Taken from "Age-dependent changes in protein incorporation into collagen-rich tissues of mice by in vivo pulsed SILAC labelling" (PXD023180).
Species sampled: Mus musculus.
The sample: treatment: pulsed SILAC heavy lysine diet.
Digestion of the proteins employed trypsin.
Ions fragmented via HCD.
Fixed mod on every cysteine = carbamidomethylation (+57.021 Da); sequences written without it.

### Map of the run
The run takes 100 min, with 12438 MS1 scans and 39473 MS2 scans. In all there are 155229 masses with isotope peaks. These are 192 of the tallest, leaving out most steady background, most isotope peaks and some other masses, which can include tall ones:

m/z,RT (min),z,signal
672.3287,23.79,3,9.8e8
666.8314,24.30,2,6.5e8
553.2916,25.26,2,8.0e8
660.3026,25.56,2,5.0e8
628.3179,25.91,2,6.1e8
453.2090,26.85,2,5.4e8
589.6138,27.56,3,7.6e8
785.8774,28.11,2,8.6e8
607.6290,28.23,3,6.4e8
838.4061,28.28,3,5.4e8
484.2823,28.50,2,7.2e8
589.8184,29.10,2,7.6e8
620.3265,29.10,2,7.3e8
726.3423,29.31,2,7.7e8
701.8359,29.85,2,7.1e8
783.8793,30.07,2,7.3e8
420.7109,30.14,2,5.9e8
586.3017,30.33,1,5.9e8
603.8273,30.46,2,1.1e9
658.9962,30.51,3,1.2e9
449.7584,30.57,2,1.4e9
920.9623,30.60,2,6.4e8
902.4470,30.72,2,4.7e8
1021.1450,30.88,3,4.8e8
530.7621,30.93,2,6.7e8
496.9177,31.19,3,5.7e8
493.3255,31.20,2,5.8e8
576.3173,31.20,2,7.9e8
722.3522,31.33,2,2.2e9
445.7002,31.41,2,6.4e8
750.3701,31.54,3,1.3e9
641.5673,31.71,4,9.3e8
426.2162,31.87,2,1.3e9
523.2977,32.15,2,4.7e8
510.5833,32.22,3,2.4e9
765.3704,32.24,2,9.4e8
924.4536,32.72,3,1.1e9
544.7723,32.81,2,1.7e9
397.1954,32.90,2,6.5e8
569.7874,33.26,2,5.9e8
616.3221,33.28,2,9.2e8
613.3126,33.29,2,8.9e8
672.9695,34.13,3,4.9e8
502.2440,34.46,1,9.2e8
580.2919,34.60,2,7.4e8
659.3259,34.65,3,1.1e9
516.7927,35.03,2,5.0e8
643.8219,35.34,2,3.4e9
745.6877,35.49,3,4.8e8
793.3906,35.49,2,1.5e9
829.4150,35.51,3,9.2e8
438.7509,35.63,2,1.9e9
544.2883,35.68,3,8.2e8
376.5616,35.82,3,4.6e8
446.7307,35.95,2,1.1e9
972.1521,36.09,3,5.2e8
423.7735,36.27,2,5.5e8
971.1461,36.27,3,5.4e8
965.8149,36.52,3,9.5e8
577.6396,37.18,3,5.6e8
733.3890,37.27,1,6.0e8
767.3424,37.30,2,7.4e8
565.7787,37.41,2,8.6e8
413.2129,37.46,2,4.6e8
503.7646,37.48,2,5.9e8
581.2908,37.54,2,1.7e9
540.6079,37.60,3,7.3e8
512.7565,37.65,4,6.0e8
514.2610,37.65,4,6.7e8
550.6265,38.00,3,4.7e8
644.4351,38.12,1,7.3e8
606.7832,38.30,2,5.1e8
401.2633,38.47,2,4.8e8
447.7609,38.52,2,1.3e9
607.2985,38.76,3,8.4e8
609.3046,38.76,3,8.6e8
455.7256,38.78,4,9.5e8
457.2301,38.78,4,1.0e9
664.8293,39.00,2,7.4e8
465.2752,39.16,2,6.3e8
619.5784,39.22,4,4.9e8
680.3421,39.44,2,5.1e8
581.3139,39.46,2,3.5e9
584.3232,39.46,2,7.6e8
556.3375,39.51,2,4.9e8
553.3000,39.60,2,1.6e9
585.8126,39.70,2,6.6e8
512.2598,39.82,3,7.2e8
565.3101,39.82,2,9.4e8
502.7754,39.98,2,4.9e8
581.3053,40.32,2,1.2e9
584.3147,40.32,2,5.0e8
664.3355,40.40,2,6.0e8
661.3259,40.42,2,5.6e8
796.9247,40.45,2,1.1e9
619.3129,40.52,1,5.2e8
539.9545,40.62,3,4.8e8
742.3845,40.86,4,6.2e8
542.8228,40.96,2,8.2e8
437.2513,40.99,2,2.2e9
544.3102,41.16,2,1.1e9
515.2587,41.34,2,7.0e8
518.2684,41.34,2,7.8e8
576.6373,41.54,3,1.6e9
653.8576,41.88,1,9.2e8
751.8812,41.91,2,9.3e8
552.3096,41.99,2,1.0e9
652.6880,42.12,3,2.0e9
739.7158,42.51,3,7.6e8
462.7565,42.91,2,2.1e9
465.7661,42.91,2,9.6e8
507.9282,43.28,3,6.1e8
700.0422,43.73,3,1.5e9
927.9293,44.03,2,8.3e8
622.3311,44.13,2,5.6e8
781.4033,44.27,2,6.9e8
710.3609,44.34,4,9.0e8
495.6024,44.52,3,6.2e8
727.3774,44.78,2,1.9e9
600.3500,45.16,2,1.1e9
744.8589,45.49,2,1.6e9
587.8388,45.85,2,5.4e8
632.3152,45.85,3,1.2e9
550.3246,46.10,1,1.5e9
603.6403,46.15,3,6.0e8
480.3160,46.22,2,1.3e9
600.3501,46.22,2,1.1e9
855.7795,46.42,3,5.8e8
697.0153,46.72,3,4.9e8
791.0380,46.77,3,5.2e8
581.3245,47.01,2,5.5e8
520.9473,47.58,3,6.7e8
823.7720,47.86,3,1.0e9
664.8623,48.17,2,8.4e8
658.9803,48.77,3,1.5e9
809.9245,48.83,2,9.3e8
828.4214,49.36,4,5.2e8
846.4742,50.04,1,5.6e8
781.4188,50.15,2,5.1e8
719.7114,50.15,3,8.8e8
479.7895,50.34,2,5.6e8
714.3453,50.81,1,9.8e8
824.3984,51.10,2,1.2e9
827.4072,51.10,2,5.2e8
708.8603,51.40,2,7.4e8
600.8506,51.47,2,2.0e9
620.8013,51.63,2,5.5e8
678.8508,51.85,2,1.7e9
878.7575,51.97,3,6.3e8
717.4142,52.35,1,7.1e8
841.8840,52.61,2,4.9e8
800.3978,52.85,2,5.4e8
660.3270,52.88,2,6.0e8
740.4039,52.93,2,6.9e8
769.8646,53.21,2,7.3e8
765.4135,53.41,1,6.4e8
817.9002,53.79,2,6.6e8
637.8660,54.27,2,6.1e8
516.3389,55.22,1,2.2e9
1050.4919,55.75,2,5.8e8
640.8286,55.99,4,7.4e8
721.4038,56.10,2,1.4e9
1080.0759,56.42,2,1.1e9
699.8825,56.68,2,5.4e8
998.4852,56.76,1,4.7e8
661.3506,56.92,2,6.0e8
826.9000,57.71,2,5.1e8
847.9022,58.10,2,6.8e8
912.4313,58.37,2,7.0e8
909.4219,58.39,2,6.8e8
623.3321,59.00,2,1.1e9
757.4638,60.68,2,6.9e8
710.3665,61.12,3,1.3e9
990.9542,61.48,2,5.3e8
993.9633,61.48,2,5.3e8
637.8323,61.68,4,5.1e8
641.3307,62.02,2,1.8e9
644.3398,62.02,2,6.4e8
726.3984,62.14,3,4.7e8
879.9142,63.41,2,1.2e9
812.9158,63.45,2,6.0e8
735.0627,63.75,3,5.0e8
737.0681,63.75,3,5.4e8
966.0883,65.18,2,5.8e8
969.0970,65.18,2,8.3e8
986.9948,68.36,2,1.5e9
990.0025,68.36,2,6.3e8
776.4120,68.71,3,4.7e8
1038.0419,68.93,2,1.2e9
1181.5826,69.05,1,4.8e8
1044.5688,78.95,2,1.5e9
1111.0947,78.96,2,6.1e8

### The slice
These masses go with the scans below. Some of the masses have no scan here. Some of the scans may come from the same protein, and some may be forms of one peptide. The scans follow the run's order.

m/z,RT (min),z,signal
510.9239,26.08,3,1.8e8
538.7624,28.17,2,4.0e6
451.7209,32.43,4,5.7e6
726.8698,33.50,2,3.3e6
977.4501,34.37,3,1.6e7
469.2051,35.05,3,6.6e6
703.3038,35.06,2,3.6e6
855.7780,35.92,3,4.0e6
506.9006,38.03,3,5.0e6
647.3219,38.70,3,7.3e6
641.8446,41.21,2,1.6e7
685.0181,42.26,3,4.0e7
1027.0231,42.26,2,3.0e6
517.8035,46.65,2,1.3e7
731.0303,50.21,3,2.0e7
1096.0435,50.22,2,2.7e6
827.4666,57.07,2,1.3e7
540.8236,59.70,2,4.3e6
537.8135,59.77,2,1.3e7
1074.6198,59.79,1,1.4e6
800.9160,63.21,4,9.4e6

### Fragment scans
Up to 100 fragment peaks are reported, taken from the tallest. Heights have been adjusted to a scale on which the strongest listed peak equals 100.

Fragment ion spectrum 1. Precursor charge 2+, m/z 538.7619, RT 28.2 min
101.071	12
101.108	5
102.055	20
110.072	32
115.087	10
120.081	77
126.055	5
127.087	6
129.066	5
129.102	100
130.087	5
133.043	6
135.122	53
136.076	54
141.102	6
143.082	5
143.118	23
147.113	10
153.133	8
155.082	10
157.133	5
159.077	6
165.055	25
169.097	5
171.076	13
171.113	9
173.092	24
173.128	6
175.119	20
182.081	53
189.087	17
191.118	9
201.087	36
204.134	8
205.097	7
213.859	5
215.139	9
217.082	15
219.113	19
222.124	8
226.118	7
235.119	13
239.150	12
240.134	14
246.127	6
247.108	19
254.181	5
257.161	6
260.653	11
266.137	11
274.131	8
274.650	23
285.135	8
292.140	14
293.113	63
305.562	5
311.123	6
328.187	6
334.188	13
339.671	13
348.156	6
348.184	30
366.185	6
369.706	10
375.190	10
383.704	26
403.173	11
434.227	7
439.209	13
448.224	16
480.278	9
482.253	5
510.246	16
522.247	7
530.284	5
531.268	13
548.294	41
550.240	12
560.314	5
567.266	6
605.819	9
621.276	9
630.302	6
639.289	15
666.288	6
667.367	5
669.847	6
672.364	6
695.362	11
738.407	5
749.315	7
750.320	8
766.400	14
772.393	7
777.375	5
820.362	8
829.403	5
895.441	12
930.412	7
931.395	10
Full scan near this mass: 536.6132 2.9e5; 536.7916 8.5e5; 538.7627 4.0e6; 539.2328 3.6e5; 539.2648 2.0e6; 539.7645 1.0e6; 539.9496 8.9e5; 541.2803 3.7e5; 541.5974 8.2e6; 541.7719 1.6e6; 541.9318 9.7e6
Fragment matches:
m/z 182.081: y1 +Y
m/z 311.123: y2 +E
m/z 666.288: y5 +HFA
m/z 820.362: y7 +GP
m/z 257.161: b2 +KQ
m/z 548.294: b5 +GPH
m/z 274.650: b5++
m/z 695.362: b6 +F
m/z 348.184: b6++
m/z 766.400: b7 +A
m/z 383.704: b7++
m/z 895.441: b8 +E
m/z 448.224: b8++
m/z 293.113: y2-H2O
m/z 930.412: y8-H2O
m/z 931.395: y8-NH3
m/z 239.150: b2-H2O
m/z 240.134: b2-NH3
m/z 530.284: b5-H2O
m/z 531.268: b5-NH3
m/z 266.137: b5-NH3++
m/z 339.671: b6-NH3++
m/z 375.190: b7-NH3++
m/z 101.108: a1
m/z 667.367: a6
m/z 738.407: a7
m/z 127.087: int GP-CO
m/z 155.082: int GP
m/z 173.092: int AE-CO
m/z 191.118: int FA-CO
m/z 201.087: int AE
m/z 219.113: int FA
m/z 235.119: int PH
m/z 285.135: int HF
m/z 292.140: int GPH
m/z 348.156: int FAE
m/z 439.209: int GPHF
m/z 101.071: imm(Q)
m/z 102.055: imm(E)
m/z 110.072: imm(H)
m/z 120.081: imm(F)
m/z 136.076: imm(Y)
Candidate: KQGPHFAEY (confidence 99%)
Protein: Myomesin 2 (Myom2, Q14BI5)

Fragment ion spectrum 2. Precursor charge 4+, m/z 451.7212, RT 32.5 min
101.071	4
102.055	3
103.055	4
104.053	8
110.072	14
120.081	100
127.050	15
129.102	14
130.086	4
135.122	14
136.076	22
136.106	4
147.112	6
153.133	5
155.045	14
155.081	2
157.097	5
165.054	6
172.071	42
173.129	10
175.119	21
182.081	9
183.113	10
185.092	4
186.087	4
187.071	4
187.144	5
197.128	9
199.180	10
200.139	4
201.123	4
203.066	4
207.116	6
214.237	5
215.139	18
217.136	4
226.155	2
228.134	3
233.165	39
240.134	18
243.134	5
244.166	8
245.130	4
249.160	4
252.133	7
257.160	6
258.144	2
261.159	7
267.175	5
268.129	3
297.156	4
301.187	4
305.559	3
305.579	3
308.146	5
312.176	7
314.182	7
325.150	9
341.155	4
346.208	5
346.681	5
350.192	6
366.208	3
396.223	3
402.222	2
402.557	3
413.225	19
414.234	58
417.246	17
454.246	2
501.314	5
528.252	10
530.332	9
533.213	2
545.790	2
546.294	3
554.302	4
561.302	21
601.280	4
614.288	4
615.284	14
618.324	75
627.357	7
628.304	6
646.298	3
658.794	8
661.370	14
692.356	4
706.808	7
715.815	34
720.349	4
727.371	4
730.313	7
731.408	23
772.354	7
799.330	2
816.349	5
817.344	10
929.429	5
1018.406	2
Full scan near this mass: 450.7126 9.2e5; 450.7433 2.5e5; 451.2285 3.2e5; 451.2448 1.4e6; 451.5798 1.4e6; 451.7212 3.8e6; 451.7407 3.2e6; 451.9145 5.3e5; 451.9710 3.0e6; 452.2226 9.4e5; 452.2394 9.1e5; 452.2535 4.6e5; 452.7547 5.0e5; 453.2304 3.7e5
Fragment matches:
m/z 175.119: y1 +R
m/z 312.176: y2 +H
m/z 413.225: y3 +T
m/z 207.116: y3++
m/z 528.252: y4 +D
m/z 615.284: y5 +S
m/z 308.146: y5++
m/z 730.313: y6 +D
m/z 817.344: y7 +S
m/z 601.280: y10++ +REV
m/z 658.794: y11++ +D
m/z 715.815: y12++ +N
m/z 772.354: y13++ +I
m/z 261.159: b2 +FI
m/z 799.330: y7-H2O
m/z 706.808: y12-H2O++
m/z 233.165: a2
m/z 102.055: imm(E)
m/z 110.072: imm(H)
m/z 120.081: imm(F)
Candidate: FIINDREVSDSDTHR (confidence 99%)
Protein: Myomesin 2 (Myom2, Q14BI5)
Another precursor seems to contribute: EIMIAAQK (2+, m/z 452.25): y1 147.112, b2 243.134, y3 346.208, y4 417.246, y5 530.332, y6 661.370

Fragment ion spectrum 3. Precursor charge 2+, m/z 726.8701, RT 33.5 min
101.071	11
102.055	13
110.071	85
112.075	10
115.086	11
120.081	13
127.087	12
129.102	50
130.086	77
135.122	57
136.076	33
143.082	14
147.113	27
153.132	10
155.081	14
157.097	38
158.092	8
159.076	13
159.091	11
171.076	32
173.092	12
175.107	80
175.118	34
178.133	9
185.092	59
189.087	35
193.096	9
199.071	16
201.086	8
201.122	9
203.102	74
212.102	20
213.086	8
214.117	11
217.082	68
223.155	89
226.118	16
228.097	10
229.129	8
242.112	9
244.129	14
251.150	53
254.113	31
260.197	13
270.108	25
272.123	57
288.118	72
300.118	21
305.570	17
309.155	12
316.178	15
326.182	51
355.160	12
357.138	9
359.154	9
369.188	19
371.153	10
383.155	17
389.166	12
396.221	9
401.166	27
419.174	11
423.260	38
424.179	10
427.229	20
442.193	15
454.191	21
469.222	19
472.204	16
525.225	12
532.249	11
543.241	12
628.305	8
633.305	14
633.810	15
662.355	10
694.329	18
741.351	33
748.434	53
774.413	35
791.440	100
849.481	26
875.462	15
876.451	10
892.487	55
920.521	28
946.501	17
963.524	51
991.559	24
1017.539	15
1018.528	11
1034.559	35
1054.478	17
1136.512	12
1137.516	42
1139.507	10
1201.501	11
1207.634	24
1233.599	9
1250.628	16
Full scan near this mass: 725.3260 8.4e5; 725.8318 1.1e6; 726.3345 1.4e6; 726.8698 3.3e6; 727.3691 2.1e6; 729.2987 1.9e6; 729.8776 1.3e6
Fragment matches:
m/z 147.113: y1 +K
m/z 260.197: y2 +L
m/z 423.260: y3 +Y
m/z 791.440: y6 +PNR[+0.9840]
m/z 396.221: y6++
m/z 892.487: y7 +T
m/z 963.524: y8 +A
m/z 1034.559: y9 +A
m/z 1250.628: y11 +SE
m/z 203.102: b2 +TT
m/z 419.174: b4 +SE
m/z 129.102: y1-H2O
m/z 130.086: y1-NH3
m/z 774.413: y6-NH3
m/z 875.462: y7-NH3
m/z 946.501: y8-NH3
m/z 1017.539: y9-NH3
m/z 1233.599: y11-NH3
m/z 185.092: b2-H2O
m/z 272.123: b3-H2O
m/z 401.166: b4-H2O
m/z 472.204: b5-H2O
m/z 543.241: b6-H2O
m/z 175.107: a2
m/z 226.118: int AAT-H2O
m/z 244.129: int AAT
m/z 270.108: int SEA-H2O
m/z 288.118: int SEA
m/z 359.154: int SEAA
m/z 369.188: int PNR[+0.9840]
m/z 389.166: int TSEA
m/z 532.249: int PNR[+0.9840]Y
m/z 102.055: imm(E)
m/z 136.076: imm(Y)
Candidate: TTSEAATPNR[+0.9840]YLK (confidence 90%)
Protein: Myomesin 2 (Myom2, Q14BI5)

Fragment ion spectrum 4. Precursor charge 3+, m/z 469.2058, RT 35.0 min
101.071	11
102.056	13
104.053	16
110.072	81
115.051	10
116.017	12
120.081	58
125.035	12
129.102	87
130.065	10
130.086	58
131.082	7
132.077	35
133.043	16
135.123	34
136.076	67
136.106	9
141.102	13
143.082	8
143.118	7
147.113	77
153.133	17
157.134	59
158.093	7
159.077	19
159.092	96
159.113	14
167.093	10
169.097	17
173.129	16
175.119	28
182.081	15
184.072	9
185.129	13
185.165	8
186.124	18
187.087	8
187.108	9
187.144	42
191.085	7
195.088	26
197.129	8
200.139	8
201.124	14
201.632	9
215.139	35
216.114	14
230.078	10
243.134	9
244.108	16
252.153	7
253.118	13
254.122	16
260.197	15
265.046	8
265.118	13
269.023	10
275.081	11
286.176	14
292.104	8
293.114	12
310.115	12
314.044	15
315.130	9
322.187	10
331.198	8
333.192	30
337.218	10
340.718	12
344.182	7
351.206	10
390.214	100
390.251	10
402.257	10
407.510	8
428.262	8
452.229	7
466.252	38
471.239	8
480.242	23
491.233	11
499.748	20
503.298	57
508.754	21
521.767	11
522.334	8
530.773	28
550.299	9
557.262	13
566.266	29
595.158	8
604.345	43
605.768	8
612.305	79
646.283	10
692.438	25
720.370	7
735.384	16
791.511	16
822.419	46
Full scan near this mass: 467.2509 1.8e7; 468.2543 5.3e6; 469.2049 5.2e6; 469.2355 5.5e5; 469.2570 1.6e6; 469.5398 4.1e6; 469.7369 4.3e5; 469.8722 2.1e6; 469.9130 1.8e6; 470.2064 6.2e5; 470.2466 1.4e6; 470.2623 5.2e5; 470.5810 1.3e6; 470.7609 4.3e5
Fragment matches:
m/z 147.113: y1 +K
m/z 333.192: y2 +W
m/z 390.214: y3 +G
m/z 503.298: y4 +L
m/z 252.153: y4++
m/z 604.345: y5 +T
m/z 735.384: y6 +M
m/z 822.419: y7 +S
m/z 480.242: y8++ +H
m/z 508.754: y9++ +G
m/z 566.266: y10++ +D
m/z 646.283: y11++ +C
m/z 275.081: b2 +NC
m/z 129.102: y1-H2O
m/z 130.086: y1-NH3
m/z 471.239: y8-H2O++
m/z 499.748: y9-H2O++
m/z 557.262: y10-H2O++
m/z 310.115: int DGH
m/z 104.053: imm(M)
m/z 110.072: imm(H)
m/z 133.043: imm(C(cam))
m/z 159.092: imm(W)
Candidate: NCDGHSMTLGWK (confidence 99%)
Protein: Myomesin 2 (Myom2, Q14BI5)

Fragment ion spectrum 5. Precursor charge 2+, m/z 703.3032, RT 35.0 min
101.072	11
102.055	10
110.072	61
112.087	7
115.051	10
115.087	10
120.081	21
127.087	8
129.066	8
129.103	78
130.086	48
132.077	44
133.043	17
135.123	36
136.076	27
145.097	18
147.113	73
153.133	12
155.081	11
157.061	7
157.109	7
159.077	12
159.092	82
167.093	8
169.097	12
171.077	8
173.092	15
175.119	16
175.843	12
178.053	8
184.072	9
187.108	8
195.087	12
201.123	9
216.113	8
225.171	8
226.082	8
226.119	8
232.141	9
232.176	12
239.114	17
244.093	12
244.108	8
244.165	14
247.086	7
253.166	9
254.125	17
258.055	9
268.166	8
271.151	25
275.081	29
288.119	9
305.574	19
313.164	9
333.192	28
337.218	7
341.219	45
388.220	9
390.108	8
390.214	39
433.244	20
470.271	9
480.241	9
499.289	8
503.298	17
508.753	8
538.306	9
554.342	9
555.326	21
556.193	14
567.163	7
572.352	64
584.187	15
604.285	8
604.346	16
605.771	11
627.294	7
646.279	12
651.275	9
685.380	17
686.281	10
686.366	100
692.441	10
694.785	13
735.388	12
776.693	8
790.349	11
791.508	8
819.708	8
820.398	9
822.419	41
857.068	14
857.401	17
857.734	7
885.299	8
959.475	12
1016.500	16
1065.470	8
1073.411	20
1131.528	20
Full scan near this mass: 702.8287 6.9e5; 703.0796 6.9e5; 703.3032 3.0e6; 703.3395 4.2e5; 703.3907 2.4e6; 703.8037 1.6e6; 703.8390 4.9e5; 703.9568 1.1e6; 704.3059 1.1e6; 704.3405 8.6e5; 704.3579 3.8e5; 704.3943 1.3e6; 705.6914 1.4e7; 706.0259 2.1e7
Same neutral mass as scan 4, in a different charge state and at about the same time. Recurring here: scan 4's y3, y4, y5, y6, y7, y8++, y9++ and y11++.
Fragment matches:
m/z 147.113: y1 +K
m/z 333.192: y2 +W
m/z 390.214: y3 +G
m/z 503.298: y4 +L
m/z 604.346: y5 +T
m/z 735.388: y6 +M
m/z 822.419: y7 +S
m/z 959.475: y8 +H
m/z 480.241: y8++
m/z 1016.500: y9 +G
m/z 508.753: y9++
m/z 1131.528: y10 +D
m/z 646.279: y11++ +C
m/z 275.081: b2 +NC
m/z 390.108: b3 +D
m/z 584.187: b5 +GH
m/z 1073.411: b10
m/z 129.103: y1-H2O
m/z 130.086: y1-NH3
m/z 258.055: b2-NH3
m/z 567.163: b5-NH3
m/z 885.299: b8-H2O
m/z 247.086: a2
m/z 556.193: a5
m/z 694.785: precursor-NH3++
m/z 110.072: imm(H)
m/z 133.043: imm(C(cam))
m/z 159.092: imm(W)
Candidate: NCDGHSMTLGWK (confidence 99%)
Protein: Myomesin 2 (Myom2, Q14BI5)

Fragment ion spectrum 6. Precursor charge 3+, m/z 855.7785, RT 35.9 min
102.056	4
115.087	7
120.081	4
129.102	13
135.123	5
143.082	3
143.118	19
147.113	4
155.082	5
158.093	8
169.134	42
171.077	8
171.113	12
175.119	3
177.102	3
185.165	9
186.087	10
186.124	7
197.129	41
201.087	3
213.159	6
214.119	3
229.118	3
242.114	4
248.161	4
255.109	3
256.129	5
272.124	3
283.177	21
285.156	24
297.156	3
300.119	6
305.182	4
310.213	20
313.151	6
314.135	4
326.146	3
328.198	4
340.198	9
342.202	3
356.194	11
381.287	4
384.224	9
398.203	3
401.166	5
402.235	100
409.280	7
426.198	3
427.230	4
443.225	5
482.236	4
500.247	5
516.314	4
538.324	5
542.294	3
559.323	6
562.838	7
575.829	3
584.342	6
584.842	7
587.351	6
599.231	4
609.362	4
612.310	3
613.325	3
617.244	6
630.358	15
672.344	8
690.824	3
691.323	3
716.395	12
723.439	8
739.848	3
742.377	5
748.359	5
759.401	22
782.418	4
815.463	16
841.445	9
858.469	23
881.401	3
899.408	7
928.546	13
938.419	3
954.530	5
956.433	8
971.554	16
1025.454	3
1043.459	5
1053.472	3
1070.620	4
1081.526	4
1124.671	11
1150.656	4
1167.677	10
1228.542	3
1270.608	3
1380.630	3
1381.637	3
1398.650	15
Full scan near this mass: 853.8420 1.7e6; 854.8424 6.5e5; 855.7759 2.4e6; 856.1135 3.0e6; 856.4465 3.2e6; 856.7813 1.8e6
Fragment matches:
m/z 147.113: y1 +K
m/z 248.161: y2 +T
m/z 305.182: y3 +G
m/z 402.235: y4 +P
m/z 559.323: y5 +R[+0.9840]
m/z 630.358: y6 +A
m/z 759.401: y7 +E
m/z 858.469: y8 +V
m/z 971.554: y9 +L
m/z 1070.620: y10 +V
m/z 1167.677: y11 +P
m/z 584.342: y11++
m/z 171.113: b2 +AV
m/z 285.156: b3 +N
m/z 356.194: b4 +A
m/z 443.225: b5 +S
m/z 500.247: b6 +G
m/z 782.418: b9 +PGK
m/z 1081.526: b12 +PSD
m/z 1398.650: b15 +TSE
m/z 748.359: b16++ +P
m/z 129.102: y1-H2O
m/z 384.224: y4-H2O
m/z 542.294: y5-NH3
m/z 613.325: y6-NH3
m/z 742.377: y7-NH3
m/z 841.445: y8-NH3
m/z 954.530: y9-NH3
m/z 1150.656: y11-NH3
m/z 575.829: y11-NH3++
m/z 426.198: b5-NH3
m/z 482.236: b6-H2O
m/z 1380.630: b15-H2O
m/z 690.824: b15-H2O++
m/z 739.848: b16-NH3++
m/z 143.118: a2
m/z 328.198: a4
m/z 155.082: int GP
m/z 158.093: int NA-CO
m/z 169.134: int PV-CO
m/z 185.165: int VL-CO
m/z 186.087: int NA
m/z 186.124: int GK
m/z 197.129: int PV
m/z 201.087: int EA
m/z 213.159: int VL
m/z 214.119: int VN
m/z 229.118: int VE
m/z 242.114: int SGP
m/z 256.129: int PGT
m/z 283.177: int PGK
m/z 300.119: int PSD
m/z 310.213: int PVL
m/z 313.151: int ASGP
m/z 314.135: int SEP
m/z 340.198: int GPGK
m/z 342.202: int LVE
m/z 401.166: int PSDT
m/z 409.280: int PVLV
m/z 538.324: int PVLVE
m/z 609.362: int PVLVEA
m/z 617.244: int PSDTSE
m/z 102.056: imm(E)
m/z 584.842: y11++ M+1
m/z 691.323: b15-H2O++ M+1
m/z 1381.637: b15-H2O M+1
Candidate: AVNASGPGKPSDTSEPVLVEAR[+0.9840]PGTK (confidence 90%)
Protein: Myomesin 2 (Myom2, Q14BI5)

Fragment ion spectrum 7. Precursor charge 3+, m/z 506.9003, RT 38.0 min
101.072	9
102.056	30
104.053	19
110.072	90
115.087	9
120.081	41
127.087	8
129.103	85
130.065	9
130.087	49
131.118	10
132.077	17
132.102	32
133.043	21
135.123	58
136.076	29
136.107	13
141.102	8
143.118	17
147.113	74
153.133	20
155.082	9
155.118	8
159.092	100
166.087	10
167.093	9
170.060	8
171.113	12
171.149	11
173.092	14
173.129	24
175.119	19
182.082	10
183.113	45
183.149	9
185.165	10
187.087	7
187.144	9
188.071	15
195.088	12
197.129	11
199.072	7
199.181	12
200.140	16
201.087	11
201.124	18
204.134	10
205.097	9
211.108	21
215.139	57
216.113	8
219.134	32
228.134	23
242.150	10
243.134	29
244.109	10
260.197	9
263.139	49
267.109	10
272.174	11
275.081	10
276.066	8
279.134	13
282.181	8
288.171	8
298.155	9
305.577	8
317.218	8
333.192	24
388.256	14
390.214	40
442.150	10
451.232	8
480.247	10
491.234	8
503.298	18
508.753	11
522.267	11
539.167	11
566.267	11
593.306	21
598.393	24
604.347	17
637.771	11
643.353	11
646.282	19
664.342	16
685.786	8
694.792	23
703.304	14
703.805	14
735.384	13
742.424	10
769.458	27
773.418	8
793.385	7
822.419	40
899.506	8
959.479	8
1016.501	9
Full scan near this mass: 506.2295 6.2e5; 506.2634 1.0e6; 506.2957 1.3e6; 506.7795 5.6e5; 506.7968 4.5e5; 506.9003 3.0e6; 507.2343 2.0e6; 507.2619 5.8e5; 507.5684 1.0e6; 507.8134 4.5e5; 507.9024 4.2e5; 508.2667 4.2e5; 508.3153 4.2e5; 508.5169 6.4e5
Compared with scan 4, this peptide measures about 113.08 Da heavier. Recurring here: that scan's y4, y5, y6, y7, y8++, y9++, y10++ and y11++.
Fragment matches:
m/z 147.113: y1 +K
m/z 333.192: y2 +W
m/z 390.214: y3 +G
m/z 503.298: y4 +L
m/z 604.347: y5 +T
m/z 735.384: y6 +M
m/z 822.419: y7 +S
m/z 959.479: y8 +H
m/z 480.247: y8++
m/z 1016.501: y9 +G
m/z 508.753: y9++
m/z 566.267: y10++ +D
m/z 646.282: y11++ +C
m/z 703.304: y12++ +N
m/z 228.134: b2 +LN
m/z 129.103: y1-H2O
m/z 130.087: y1-NH3
m/z 637.771: y11-NH3++
m/z 694.792: y12-NH3++
m/z 211.108: b2-NH3
m/z 200.140: a2
m/z 104.053: imm(M)
m/z 110.072: imm(H)
m/z 133.043: imm(C(cam))
m/z 159.092: imm(W)
m/z 703.805: y12++ M+1
Candidate: LNCDGHSMTLGWK (confidence 99%)
Protein: Myomesin 2 (Myom2, Q14BI5)

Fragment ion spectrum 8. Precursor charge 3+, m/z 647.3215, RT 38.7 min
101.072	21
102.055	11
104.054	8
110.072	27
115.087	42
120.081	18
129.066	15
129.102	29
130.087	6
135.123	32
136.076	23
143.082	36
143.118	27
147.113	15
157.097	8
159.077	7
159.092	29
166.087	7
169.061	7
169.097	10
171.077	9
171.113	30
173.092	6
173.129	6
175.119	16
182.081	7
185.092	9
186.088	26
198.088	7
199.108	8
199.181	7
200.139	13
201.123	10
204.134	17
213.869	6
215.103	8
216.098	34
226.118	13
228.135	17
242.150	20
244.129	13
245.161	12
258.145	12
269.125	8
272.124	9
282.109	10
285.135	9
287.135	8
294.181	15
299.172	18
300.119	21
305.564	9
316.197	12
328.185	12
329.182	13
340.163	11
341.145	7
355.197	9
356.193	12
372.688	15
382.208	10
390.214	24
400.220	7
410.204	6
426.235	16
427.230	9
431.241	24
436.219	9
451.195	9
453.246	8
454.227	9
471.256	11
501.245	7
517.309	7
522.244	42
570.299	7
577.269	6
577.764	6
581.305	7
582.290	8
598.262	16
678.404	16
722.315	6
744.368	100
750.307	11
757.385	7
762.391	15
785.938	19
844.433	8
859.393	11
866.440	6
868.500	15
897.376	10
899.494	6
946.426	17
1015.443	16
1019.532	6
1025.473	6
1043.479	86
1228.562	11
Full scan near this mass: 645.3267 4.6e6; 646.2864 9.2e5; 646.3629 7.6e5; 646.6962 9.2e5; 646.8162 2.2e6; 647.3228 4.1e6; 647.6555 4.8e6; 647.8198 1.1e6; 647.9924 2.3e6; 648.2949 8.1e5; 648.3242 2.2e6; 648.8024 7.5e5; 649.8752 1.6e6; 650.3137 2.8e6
Fragment matches:
m/z 147.113: y1 +K
m/z 294.181: y2 +F
m/z 431.241: y3 +H
m/z 744.368: y6 +PSE
m/z 372.688: y6++
m/z 859.393: y7 +D
m/z 946.426: y8 +S
m/z 1043.479: y9 +P
m/z 522.244: y9++
m/z 1228.562: y11 +GQ
m/z 143.082: b2 +AA
m/z 244.129: b3 +T
m/z 471.256: b5 +NL
m/z 129.102: y1-H2O
m/z 130.087: y1-NH3
m/z 1025.473: y9-H2O
m/z 577.269: y10-H2O++
m/z 577.764: y10-NH3++
m/z 226.118: b3-H2O
m/z 340.163: b4-H2O
m/z 341.145: b4-NH3
m/z 453.246: b5-H2O
m/z 454.227: b5-NH3
m/z 581.305: b7-H2O
m/z 582.290: b7-NH3
m/z 115.087: a2
m/z 228.135: int GIG
m/z 242.150: int LAG
m/z 269.125: int ATN-H2O
m/z 282.109: int PSD-H2O
m/z 287.135: int ATN
m/z 299.172: int NLA
m/z 300.119: int PSD
m/z 329.182: int TNL
m/z 356.193: int NLAG
m/z 400.220: int ATNL
m/z 451.195: int PSEH
m/z 598.262: int PSEHF
m/z 101.072: imm(Q)
m/z 102.055: imm(E)
m/z 110.072: imm(H)
m/z 120.081: imm(F)
Candidate: AATNLAGIGQPSDPSEHFK (confidence 99%)
Protein: Myomesin 2 (Myom2, Q14BI5)

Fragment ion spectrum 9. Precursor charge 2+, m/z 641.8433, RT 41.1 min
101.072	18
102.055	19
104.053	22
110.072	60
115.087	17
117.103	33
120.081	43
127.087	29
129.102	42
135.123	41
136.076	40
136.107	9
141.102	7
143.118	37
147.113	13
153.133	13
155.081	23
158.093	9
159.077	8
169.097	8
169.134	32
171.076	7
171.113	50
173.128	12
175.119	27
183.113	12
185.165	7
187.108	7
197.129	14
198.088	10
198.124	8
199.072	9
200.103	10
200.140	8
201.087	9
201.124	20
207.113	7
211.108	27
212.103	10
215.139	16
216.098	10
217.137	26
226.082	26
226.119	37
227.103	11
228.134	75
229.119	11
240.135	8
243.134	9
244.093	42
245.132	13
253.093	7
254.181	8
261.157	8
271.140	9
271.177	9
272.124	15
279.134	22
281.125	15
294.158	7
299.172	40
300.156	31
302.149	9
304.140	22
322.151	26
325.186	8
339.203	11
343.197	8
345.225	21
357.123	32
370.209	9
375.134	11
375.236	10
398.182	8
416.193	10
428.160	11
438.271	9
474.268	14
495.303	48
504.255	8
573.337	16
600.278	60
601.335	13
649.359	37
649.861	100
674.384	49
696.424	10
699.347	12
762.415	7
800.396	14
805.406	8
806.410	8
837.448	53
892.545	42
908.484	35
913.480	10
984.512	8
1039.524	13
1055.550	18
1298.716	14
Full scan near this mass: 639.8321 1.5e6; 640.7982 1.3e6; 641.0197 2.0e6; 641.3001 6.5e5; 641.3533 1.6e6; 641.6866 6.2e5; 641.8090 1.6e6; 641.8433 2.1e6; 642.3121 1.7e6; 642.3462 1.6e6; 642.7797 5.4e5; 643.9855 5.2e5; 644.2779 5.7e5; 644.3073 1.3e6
Fragment matches:
m/z 279.134: y2 +PY
m/z 416.193: y3 +H
m/z 600.278: y5 +PS
m/z 699.347: y6 +V
m/z 800.396: y7 +T
m/z 913.480: y8 +L
m/z 984.512: y9 +A
m/z 1055.550: y10 +A
m/z 228.134: b2 +VQ
m/z 299.172: b3 +A
m/z 370.209: b4 +A
m/z 398.182: y3-H2O
m/z 211.108: b2-NH3
m/z 200.140: a2
m/z 271.177: a3
m/z 271.140: int QAA
m/z 304.140: int PSH-H2O
m/z 322.151: int PSH
m/z 101.072: imm(Q)
m/z 110.072: imm(H)
m/z 136.076: imm(Y)
Candidate: VQAALTVPSHPY (confidence 99%)
Protein: Myomesin 2 (Myom2, Q14BI5)

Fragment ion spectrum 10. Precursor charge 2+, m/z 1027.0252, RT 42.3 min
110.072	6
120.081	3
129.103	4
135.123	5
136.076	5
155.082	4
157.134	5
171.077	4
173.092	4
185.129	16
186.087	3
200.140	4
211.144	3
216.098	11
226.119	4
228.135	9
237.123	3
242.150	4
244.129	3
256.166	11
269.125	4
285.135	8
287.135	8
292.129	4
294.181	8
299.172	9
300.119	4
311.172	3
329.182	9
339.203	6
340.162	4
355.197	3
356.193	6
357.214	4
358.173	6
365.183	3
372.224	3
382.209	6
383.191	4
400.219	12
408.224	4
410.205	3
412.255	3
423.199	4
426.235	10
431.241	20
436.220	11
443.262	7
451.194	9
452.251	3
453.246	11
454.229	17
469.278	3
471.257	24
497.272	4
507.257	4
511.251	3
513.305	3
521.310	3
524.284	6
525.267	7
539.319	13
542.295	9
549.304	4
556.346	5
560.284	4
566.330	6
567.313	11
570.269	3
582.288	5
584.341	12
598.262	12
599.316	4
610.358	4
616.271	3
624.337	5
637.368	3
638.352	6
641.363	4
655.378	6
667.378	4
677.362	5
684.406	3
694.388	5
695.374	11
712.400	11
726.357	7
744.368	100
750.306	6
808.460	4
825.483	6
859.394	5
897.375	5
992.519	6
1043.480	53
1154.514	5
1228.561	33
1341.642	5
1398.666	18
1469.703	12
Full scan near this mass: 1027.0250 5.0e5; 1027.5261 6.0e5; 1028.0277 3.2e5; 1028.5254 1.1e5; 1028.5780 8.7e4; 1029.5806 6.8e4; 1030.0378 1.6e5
Relative to scan 8, this peptide measures about 113.09 Da heavier. Recurring here: that scan's y2, y3, y6, y7, y9 and y11. Moved by the same mass: scan 8's b3 to 357.214 (b4 here), b5 to 584.341 (b6 here).
Fragment matches:
m/z 294.181: y2 +FK
m/z 431.241: y3 +H
m/z 560.284: y4 +E
m/z 744.368: y6 +PS
m/z 859.394: y7 +D
m/z 1043.480: y9 +PS
m/z 1228.561: y11 +GQ
m/z 1341.642: y12 +I
m/z 1398.666: y13 +G
m/z 1469.703: y14 +A
m/z 185.129: b2 +IA
m/z 256.166: b3 +A
m/z 357.214: b4 +T
m/z 471.257: b5 +N
m/z 584.341: b6 +L
m/z 655.378: b7 +A
m/z 712.400: b8 +G
m/z 825.483: b9 +I
m/z 129.103: y1-H2O
m/z 726.357: y6-H2O
m/z 1154.514: y10-NH3
m/z 339.203: b4-H2O
m/z 453.246: b5-H2O
m/z 454.229: b5-NH3
m/z 566.330: b6-H2O
m/z 567.313: b6-NH3
m/z 637.368: b7-H2O
m/z 638.352: b7-NH3
m/z 694.388: b8-H2O
m/z 695.374: b8-NH3
m/z 808.460: b9-NH3
m/z 157.134: a2
m/z 443.262: a5
m/z 556.346: a6
m/z 684.406: a8
m/z 155.082: int AT-H2O
m/z 173.092: int AT
m/z 186.087: int GQ
m/z 200.140: int NL-CO
m/z 216.098: int TN
m/z 226.119: int QP
m/z 228.135: int NL
m/z 242.150: int LAG
m/z 244.129: int AAT
m/z 269.125: int ATN-H2O
m/z 285.135: int HF
m/z 287.135: int ATN
m/z 299.172: int NLA
m/z 300.119: int PSD
m/z 311.172: int TNL-H2O
m/z 329.182: int TNL
m/z 356.193: int NLAG
m/z 358.173: int AATN
m/z 400.219: int ATNL
m/z 451.194: int PSEH
m/z 598.262: int PSEHF
m/z 110.072: imm(H)
m/z 120.081: imm(F)
Candidate: IAATNLAGIGQPSDPSEHFK (confidence 99%)
Protein: Myomesin 2 (Myom2, Q14BI5)

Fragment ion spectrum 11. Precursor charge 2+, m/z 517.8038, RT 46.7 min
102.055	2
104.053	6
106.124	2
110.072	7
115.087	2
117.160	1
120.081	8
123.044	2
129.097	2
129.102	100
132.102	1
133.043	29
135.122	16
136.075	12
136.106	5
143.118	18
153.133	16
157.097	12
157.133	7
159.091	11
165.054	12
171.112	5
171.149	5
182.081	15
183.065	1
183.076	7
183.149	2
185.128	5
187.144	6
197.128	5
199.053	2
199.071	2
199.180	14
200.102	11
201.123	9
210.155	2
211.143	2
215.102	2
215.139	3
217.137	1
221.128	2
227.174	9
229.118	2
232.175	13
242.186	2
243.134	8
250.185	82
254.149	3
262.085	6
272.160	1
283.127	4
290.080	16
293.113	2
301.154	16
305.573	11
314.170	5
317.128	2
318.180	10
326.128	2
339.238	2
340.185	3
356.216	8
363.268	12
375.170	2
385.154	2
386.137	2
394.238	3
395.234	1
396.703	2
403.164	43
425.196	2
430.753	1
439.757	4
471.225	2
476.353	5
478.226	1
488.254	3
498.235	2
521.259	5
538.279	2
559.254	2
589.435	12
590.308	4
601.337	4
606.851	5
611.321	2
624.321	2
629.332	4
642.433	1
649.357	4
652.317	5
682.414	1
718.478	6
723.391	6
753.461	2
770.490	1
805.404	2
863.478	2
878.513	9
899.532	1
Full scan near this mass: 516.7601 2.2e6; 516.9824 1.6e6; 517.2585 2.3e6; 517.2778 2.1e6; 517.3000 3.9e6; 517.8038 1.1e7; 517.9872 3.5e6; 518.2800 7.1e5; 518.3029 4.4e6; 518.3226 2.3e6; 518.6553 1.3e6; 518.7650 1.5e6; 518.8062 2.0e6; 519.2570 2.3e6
Fragment matches:
m/z 153.133: y1 +K[+6.0201]
m/z 250.185: y2 +P
m/z 363.268: y3 +I
m/z 476.353: y4 +L
m/z 589.435: y5 +L
m/z 718.478: y6 +E
m/z 878.513: y7 +C
m/z 439.757: y7++
m/z 157.097: b2 +GV
m/z 317.128: b3 +C
m/z 559.254: b5 +EL
m/z 135.122: y1-H2O
m/z 136.106: y1-NH3
m/z 232.175: y2-H2O
m/z 430.753: y7-H2O++
m/z 129.102: a2
m/z 356.216: int ELL
m/z 385.154: int CEL-H2O
m/z 403.164: int CEL
m/z 102.055: imm(E)
m/z 133.043: imm(C(cam))
Candidate: GVCELLIPK[+6.0201] (confidence 99%)
Protein: Myomesin 2 (Myom2, Q14BI5)

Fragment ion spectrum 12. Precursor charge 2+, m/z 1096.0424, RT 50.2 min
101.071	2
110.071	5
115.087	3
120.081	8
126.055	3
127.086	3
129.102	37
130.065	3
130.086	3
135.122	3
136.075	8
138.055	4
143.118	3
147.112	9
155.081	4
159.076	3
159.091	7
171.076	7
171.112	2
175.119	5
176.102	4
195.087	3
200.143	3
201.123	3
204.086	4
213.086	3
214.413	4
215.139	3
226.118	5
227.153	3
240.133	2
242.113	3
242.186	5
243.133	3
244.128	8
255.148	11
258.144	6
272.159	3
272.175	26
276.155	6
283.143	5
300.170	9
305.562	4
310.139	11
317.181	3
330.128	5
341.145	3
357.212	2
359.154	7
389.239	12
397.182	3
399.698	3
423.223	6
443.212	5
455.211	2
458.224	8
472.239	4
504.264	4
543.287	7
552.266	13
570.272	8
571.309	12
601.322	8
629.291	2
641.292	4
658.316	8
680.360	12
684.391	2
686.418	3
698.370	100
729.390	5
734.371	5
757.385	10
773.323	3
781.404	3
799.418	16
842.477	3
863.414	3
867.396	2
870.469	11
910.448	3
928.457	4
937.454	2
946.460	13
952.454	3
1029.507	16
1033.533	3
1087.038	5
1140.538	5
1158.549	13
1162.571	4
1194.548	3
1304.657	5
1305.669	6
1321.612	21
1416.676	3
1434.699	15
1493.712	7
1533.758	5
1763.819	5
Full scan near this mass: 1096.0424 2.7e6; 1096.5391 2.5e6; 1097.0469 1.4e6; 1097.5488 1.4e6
Fragment matches:
m/z 147.112: y1 +K
m/z 276.155: y2 +E
m/z 389.239: y3 +L
m/z 504.264: y4 +D
m/z 601.322: y5 +P
m/z 698.370: y6 +P
m/z 799.418: y7 +T
m/z 928.457: y8 +E
m/z 1029.507: y9 +T
m/z 1158.549: y10 +E
m/z 1321.612: y11 +Y
m/z 1434.699: y12 +L
m/z 1533.758: y13 +V
m/z 1763.819: y15 +DD
m/z 946.460: y16++ +K
m/z 300.170: b2 +WL
m/z 543.287: b4 +KD
m/z 658.316: b5 +D
m/z 757.385: b6 +V
m/z 870.469: b7 +L
m/z 1033.533: b8 +Y
m/z 1162.571: b9 +E
m/z 1493.712: b12 +TET
m/z 129.102: y1-H2O
m/z 130.086: y1-NH3
m/z 258.144: y2-H2O
m/z 680.360: y6-H2O
m/z 781.404: y7-H2O
m/z 910.448: y8-H2O
m/z 1140.538: y10-H2O
m/z 1416.676: y12-H2O
m/z 937.454: y16-H2O++
m/z 641.292: b5-NH3
m/z 272.175: a2
m/z 729.390: a6
m/z 842.477: a7
m/z 1087.038: precursor-H2O++
m/z 213.086: int PD
m/z 215.139: int LE-CO
m/z 242.186: int LK
m/z 243.133: int LE
m/z 244.128: int KD
m/z 310.139: int PPD
m/z 330.128: int DDV
m/z 357.212: int LKD
m/z 359.154: int KDD
m/z 423.223: int PPDL
m/z 443.212: int DDVL
m/z 455.211: int PDLE
m/z 458.224: int KDDV
m/z 472.239: int LKDD
m/z 552.266: int PPDLE
m/z 136.075: imm(Y)
m/z 159.091: imm(W)
Candidate: WLKDDVLYETETPPDLEK (confidence 99%)
Protein: Myomesin 2 (Myom2, Q14BI5)

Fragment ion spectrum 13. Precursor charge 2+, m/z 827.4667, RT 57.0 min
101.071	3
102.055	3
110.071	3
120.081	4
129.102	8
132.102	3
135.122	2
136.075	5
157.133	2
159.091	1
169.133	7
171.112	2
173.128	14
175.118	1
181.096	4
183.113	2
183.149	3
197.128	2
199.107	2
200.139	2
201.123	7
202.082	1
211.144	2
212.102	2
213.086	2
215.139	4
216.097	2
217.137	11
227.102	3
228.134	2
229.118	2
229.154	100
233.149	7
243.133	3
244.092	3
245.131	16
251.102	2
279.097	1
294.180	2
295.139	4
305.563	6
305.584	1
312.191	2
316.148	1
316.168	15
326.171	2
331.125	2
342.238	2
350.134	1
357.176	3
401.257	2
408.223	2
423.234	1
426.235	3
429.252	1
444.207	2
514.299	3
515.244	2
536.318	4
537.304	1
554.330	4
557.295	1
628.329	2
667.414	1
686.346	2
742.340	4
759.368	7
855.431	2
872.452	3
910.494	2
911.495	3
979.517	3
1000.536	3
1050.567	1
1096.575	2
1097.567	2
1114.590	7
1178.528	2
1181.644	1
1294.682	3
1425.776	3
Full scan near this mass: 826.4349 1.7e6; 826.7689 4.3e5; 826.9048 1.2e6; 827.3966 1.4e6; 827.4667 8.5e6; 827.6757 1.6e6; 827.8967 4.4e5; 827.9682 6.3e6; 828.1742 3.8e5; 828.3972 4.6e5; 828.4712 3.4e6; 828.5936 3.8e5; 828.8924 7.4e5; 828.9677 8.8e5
Fragment matches:
m/z 132.102: y1 +L
m/z 229.154: y2 +P
m/z 342.238: y3 +I
m/z 245.131: b2 +LM
m/z 316.168: b3 +A
m/z 429.252: b4 +L
m/z 759.368: b7 +SNE
m/z 872.452: b8 +I
m/z 1114.590: b10 +KN
m/z 1425.776: b13 +PTI
m/z 211.144: y2-H2O
m/z 742.340: b7-NH3
m/z 855.431: b8-NH3
m/z 1096.575: b10-H2O
m/z 1097.567: b10-NH3
m/z 1294.682: b12-H2O
m/z 217.137: a2
m/z 401.257: a4
m/z 171.112: int PT-CO
m/z 173.128: int LS-CO
m/z 181.096: int PT-H2O
m/z 183.113: int LS-H2O
m/z 197.128: int TI-H2O
m/z 199.107: int PT
m/z 201.123: int LS
m/z 202.082: int SN
m/z 212.102: int NP
m/z 215.139: int TI
m/z 216.097: int NE-CO
m/z 243.133: int EI
m/z 244.092: int NE
m/z 294.180: int PTI-H2O
m/z 312.191: int PTI
m/z 331.125: int SNE
m/z 357.176: int NEI
m/z 426.235: int NPTI
m/z 444.207: int LSNE
m/z 102.055: imm(E)
Candidate: LMALSNEIKNPTIPL (confidence 99%)
Protein: Myomesin 2 (Myom2, Q14BI5)

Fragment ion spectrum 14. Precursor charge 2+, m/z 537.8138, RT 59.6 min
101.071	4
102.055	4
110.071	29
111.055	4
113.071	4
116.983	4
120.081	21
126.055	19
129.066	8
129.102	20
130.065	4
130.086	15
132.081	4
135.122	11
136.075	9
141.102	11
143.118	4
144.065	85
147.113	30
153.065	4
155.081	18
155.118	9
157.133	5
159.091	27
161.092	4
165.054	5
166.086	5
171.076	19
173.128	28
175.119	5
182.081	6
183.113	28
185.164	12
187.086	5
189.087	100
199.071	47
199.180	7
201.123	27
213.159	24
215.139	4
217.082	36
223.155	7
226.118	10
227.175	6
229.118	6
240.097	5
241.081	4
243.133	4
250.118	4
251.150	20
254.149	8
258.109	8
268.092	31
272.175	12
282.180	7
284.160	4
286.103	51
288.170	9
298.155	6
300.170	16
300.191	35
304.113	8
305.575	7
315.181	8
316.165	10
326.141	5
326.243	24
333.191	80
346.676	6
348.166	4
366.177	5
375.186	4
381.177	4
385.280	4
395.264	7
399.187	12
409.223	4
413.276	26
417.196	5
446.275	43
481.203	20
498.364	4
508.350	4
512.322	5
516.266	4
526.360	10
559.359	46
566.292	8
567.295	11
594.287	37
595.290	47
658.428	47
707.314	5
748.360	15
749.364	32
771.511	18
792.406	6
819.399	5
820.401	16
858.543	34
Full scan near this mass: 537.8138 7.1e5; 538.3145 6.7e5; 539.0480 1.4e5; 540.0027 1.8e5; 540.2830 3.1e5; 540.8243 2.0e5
Fragment matches:
m/z 147.113: y1 +K
m/z 333.191: y2 +W
m/z 446.275: y3 +L
m/z 559.359: y4 +I
m/z 658.428: y5 +V
m/z 771.511: y6 +L
m/z 858.543: y7 +S
m/z 217.082: b2 +DT
m/z 304.113: b3 +S
m/z 417.196: b4 +L
m/z 516.266: b5 +V
m/z 129.102: y1-H2O
m/z 130.086: y1-NH3
m/z 315.181: y2-H2O
m/z 316.165: y2-NH3
m/z 199.071: b2-H2O
m/z 286.103: b3-H2O
m/z 399.187: b4-H2O
m/z 189.087: a2
m/z 282.180: int SLV-H2O
m/z 300.191: int SLV
m/z 326.243: int LVI
m/z 413.276: int SLVI
m/z 512.322: int VILW
m/z 159.091: imm(W)
Candidate: DTSLVILWK (confidence 99%)
Protein: Myomesin 2 (Myom2, Q14BI5)

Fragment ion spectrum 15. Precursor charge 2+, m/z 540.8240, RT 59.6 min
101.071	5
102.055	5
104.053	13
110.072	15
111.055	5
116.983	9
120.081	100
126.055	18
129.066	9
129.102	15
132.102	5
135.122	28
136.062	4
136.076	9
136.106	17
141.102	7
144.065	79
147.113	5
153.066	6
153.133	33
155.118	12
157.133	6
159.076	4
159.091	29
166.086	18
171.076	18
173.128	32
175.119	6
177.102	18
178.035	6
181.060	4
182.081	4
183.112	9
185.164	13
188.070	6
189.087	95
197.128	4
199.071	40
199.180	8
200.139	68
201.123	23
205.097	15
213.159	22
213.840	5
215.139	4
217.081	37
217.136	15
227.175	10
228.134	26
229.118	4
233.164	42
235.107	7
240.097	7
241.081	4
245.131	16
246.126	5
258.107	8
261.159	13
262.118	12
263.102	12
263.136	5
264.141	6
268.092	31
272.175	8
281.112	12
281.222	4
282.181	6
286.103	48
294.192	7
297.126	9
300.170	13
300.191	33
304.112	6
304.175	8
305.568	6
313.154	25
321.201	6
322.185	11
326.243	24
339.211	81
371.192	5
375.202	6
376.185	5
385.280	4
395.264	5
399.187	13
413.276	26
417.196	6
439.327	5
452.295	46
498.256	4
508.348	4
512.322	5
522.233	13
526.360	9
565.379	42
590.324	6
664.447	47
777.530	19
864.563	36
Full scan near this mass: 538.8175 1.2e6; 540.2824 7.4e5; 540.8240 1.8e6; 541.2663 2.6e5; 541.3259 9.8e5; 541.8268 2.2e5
Compared with scan 14, the neutral mass is about 6.02 Da heavier. The peaks in common include scan 14's b2, b3 and b4. Shifted by that mass: that scan's y1 to 153.133, y2 to 339.211, y3 to 452.295, y4 to 565.379, y5 to 664.447.
Fragment matches:
m/z 153.133: y1 +K[+6.0201]
m/z 339.211: y2 +W
m/z 452.295: y3 +L
m/z 565.379: y4 +I
m/z 664.447: y5 +V
m/z 777.530: y6 +L
m/z 864.563: y7 +S
m/z 217.081: b2 +DT
m/z 304.112: b3 +S
m/z 417.196: b4 +L
m/z 135.122: y1-H2O
m/z 136.106: y1-NH3
m/z 321.201: y2-H2O
m/z 322.185: y2-NH3
m/z 199.071: b2-H2O
m/z 286.103: b3-H2O
m/z 399.187: b4-H2O
m/z 498.256: b5-H2O
m/z 189.087: a2
m/z 282.181: int SLV-H2O
m/z 300.191: int SLV
m/z 326.243: int LVI
m/z 413.276: int SLVI
m/z 439.327: int LVIL
m/z 512.322: int VILW
m/z 159.091: imm(W)
Candidate: DTSLVILWK[+6.0201] (confidence 99%)
Protein: Myomesin 2 (Myom2, Q14BI5)

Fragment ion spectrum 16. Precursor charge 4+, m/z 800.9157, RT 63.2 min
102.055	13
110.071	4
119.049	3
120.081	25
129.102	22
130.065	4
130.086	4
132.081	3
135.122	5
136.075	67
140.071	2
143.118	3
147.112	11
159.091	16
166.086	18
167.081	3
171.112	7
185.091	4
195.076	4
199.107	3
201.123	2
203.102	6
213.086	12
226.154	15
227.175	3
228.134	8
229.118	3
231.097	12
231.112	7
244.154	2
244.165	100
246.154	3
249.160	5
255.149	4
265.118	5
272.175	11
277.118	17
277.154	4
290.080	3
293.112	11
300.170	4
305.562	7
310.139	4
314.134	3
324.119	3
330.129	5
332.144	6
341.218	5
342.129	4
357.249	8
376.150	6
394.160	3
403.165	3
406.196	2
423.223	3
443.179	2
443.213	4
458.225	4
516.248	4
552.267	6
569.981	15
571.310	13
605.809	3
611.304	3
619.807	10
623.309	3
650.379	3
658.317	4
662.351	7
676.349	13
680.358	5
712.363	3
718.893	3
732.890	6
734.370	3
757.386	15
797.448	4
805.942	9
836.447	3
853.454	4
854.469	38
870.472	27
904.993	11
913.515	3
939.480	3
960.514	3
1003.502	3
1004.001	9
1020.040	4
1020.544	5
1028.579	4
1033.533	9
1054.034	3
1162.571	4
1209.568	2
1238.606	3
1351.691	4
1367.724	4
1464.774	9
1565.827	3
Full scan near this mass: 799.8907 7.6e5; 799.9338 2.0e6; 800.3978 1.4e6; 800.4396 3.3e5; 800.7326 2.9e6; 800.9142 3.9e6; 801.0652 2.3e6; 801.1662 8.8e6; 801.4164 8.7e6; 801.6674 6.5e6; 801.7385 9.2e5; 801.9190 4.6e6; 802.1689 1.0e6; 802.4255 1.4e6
Relative to scan 12, the neutral mass is about 1009.56 Da heavier. Shared peaks include scan 12's b2, b5, b6, b7, b8, b9 and y1.
Fragment matches:
m/z 147.112: y1 +K
m/z 244.165: y2 +P
m/z 357.249: y3 +I
m/z 1028.579: y9
m/z 805.942: y14++
m/z 854.469: y15++ +P
m/z 569.981: y15+++
m/z 904.993: y16++ +T
m/z 1020.040: y18++ +TE
m/z 680.358: y18+++
m/z 300.170: b2 +WL
m/z 658.317: b5 +KDD
m/z 757.386: b6 +V
m/z 870.472: b7 +L
m/z 1033.533: b8 +Y
m/z 1162.571: b9 +E
m/z 129.102: y1-H2O
m/z 130.086: y1-NH3
m/z 226.154: y2-H2O
m/z 960.514: y17-H2O++
m/z 623.309: b10-H2O++
m/z 272.175: a2
m/z 171.112: int TP-CO
m/z 185.091: int PD-CO
m/z 199.107: int TP
m/z 201.123: int DL-CO
m/z 203.102: int ET-CO
m/z 213.086: int PD
m/z 227.175: int LL
m/z 229.118: int DL
m/z 231.097: int ET
m/z 249.160: int LY-CO
m/z 265.118: int YE-CO
m/z 277.154: int LY
m/z 290.080: int CE
m/z 293.112: int YE
m/z 310.139: int PPD
m/z 314.134: int TET-H2O
m/z 330.129: int DDV
m/z 332.144: int TET
m/z 376.150: int YET-H2O
m/z 394.160: int YET
m/z 403.165: int CEL
m/z 406.196: int LYE
m/z 423.223: int PPDL
m/z 443.213: int DDVL
m/z 458.225: int KDDV
m/z 516.248: int CELL
m/z 552.267: int PPDLE
m/z 102.055: imm(E)
m/z 136.075: imm(Y)
m/z 159.091: imm(W)
m/z 1020.544: y18++ M+1
Candidate: WLKDDVLYETETPPDLEKGVCELLIPK (confidence 99%)
Protein: Myomesin 2 (Myom2, Q14BI5)

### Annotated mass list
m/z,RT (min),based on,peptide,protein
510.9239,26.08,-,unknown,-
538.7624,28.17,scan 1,KQGPHFAEY,Myom2
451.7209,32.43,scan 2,FIINDREVSDSDTHR,Myom2
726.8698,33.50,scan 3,TTSEAATPNR[+0.9840]YLK,Myom2
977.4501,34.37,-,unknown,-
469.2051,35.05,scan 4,NCDGHSMTLGWK,Myom2
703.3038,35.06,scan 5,NCDGHSMTLGWK,Myom2
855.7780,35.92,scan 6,AVNASGPGKPSDTSEPVLVEAR[+0.9840]PGTK,Myom2
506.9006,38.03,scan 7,LNCDGHSMTLGWK,Myom2
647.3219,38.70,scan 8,AATNLAGIGQPSDPSEHFK,Myom2
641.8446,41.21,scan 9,VQAALTVPSHPY,Myom2
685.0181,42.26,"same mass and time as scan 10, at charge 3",IAATNLAGIGQPSDPSEHFK,Myom2
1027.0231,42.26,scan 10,IAATNLAGIGQPSDPSEHFK,Myom2
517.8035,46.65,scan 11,GVCELLIPK[+6.0201],Myom2
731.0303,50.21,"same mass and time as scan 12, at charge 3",WLKDDVLYETETPPDLEK,Myom2
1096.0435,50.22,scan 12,WLKDDVLYETETPPDLEK,Myom2
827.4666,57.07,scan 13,LMALSNEIKNPTIPL,Myom2
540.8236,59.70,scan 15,DTSLVILWK[+6.0201],Myom2
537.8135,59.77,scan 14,DTSLVILWK,Myom2
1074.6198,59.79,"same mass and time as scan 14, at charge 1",DTSLVILWK,Myom2
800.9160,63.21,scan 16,WLKDDVLYETETPPDLEKGVCELLIPK,Myom2

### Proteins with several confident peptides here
- Scans 1, 2, 3, 4, 5, 6, 7, 8, 9, 10, 11, 12, 13, 14, 15 and 16: 14 peptides of Myomesin 2 (Myom2, Q14BI5). These scans cover residues 704-715, 720-732, 785-804, 826-834, 861-873, 889-914, 1004-1018, 1049-1063, 1127-1135 and 1163-1189 of its 1463 residues.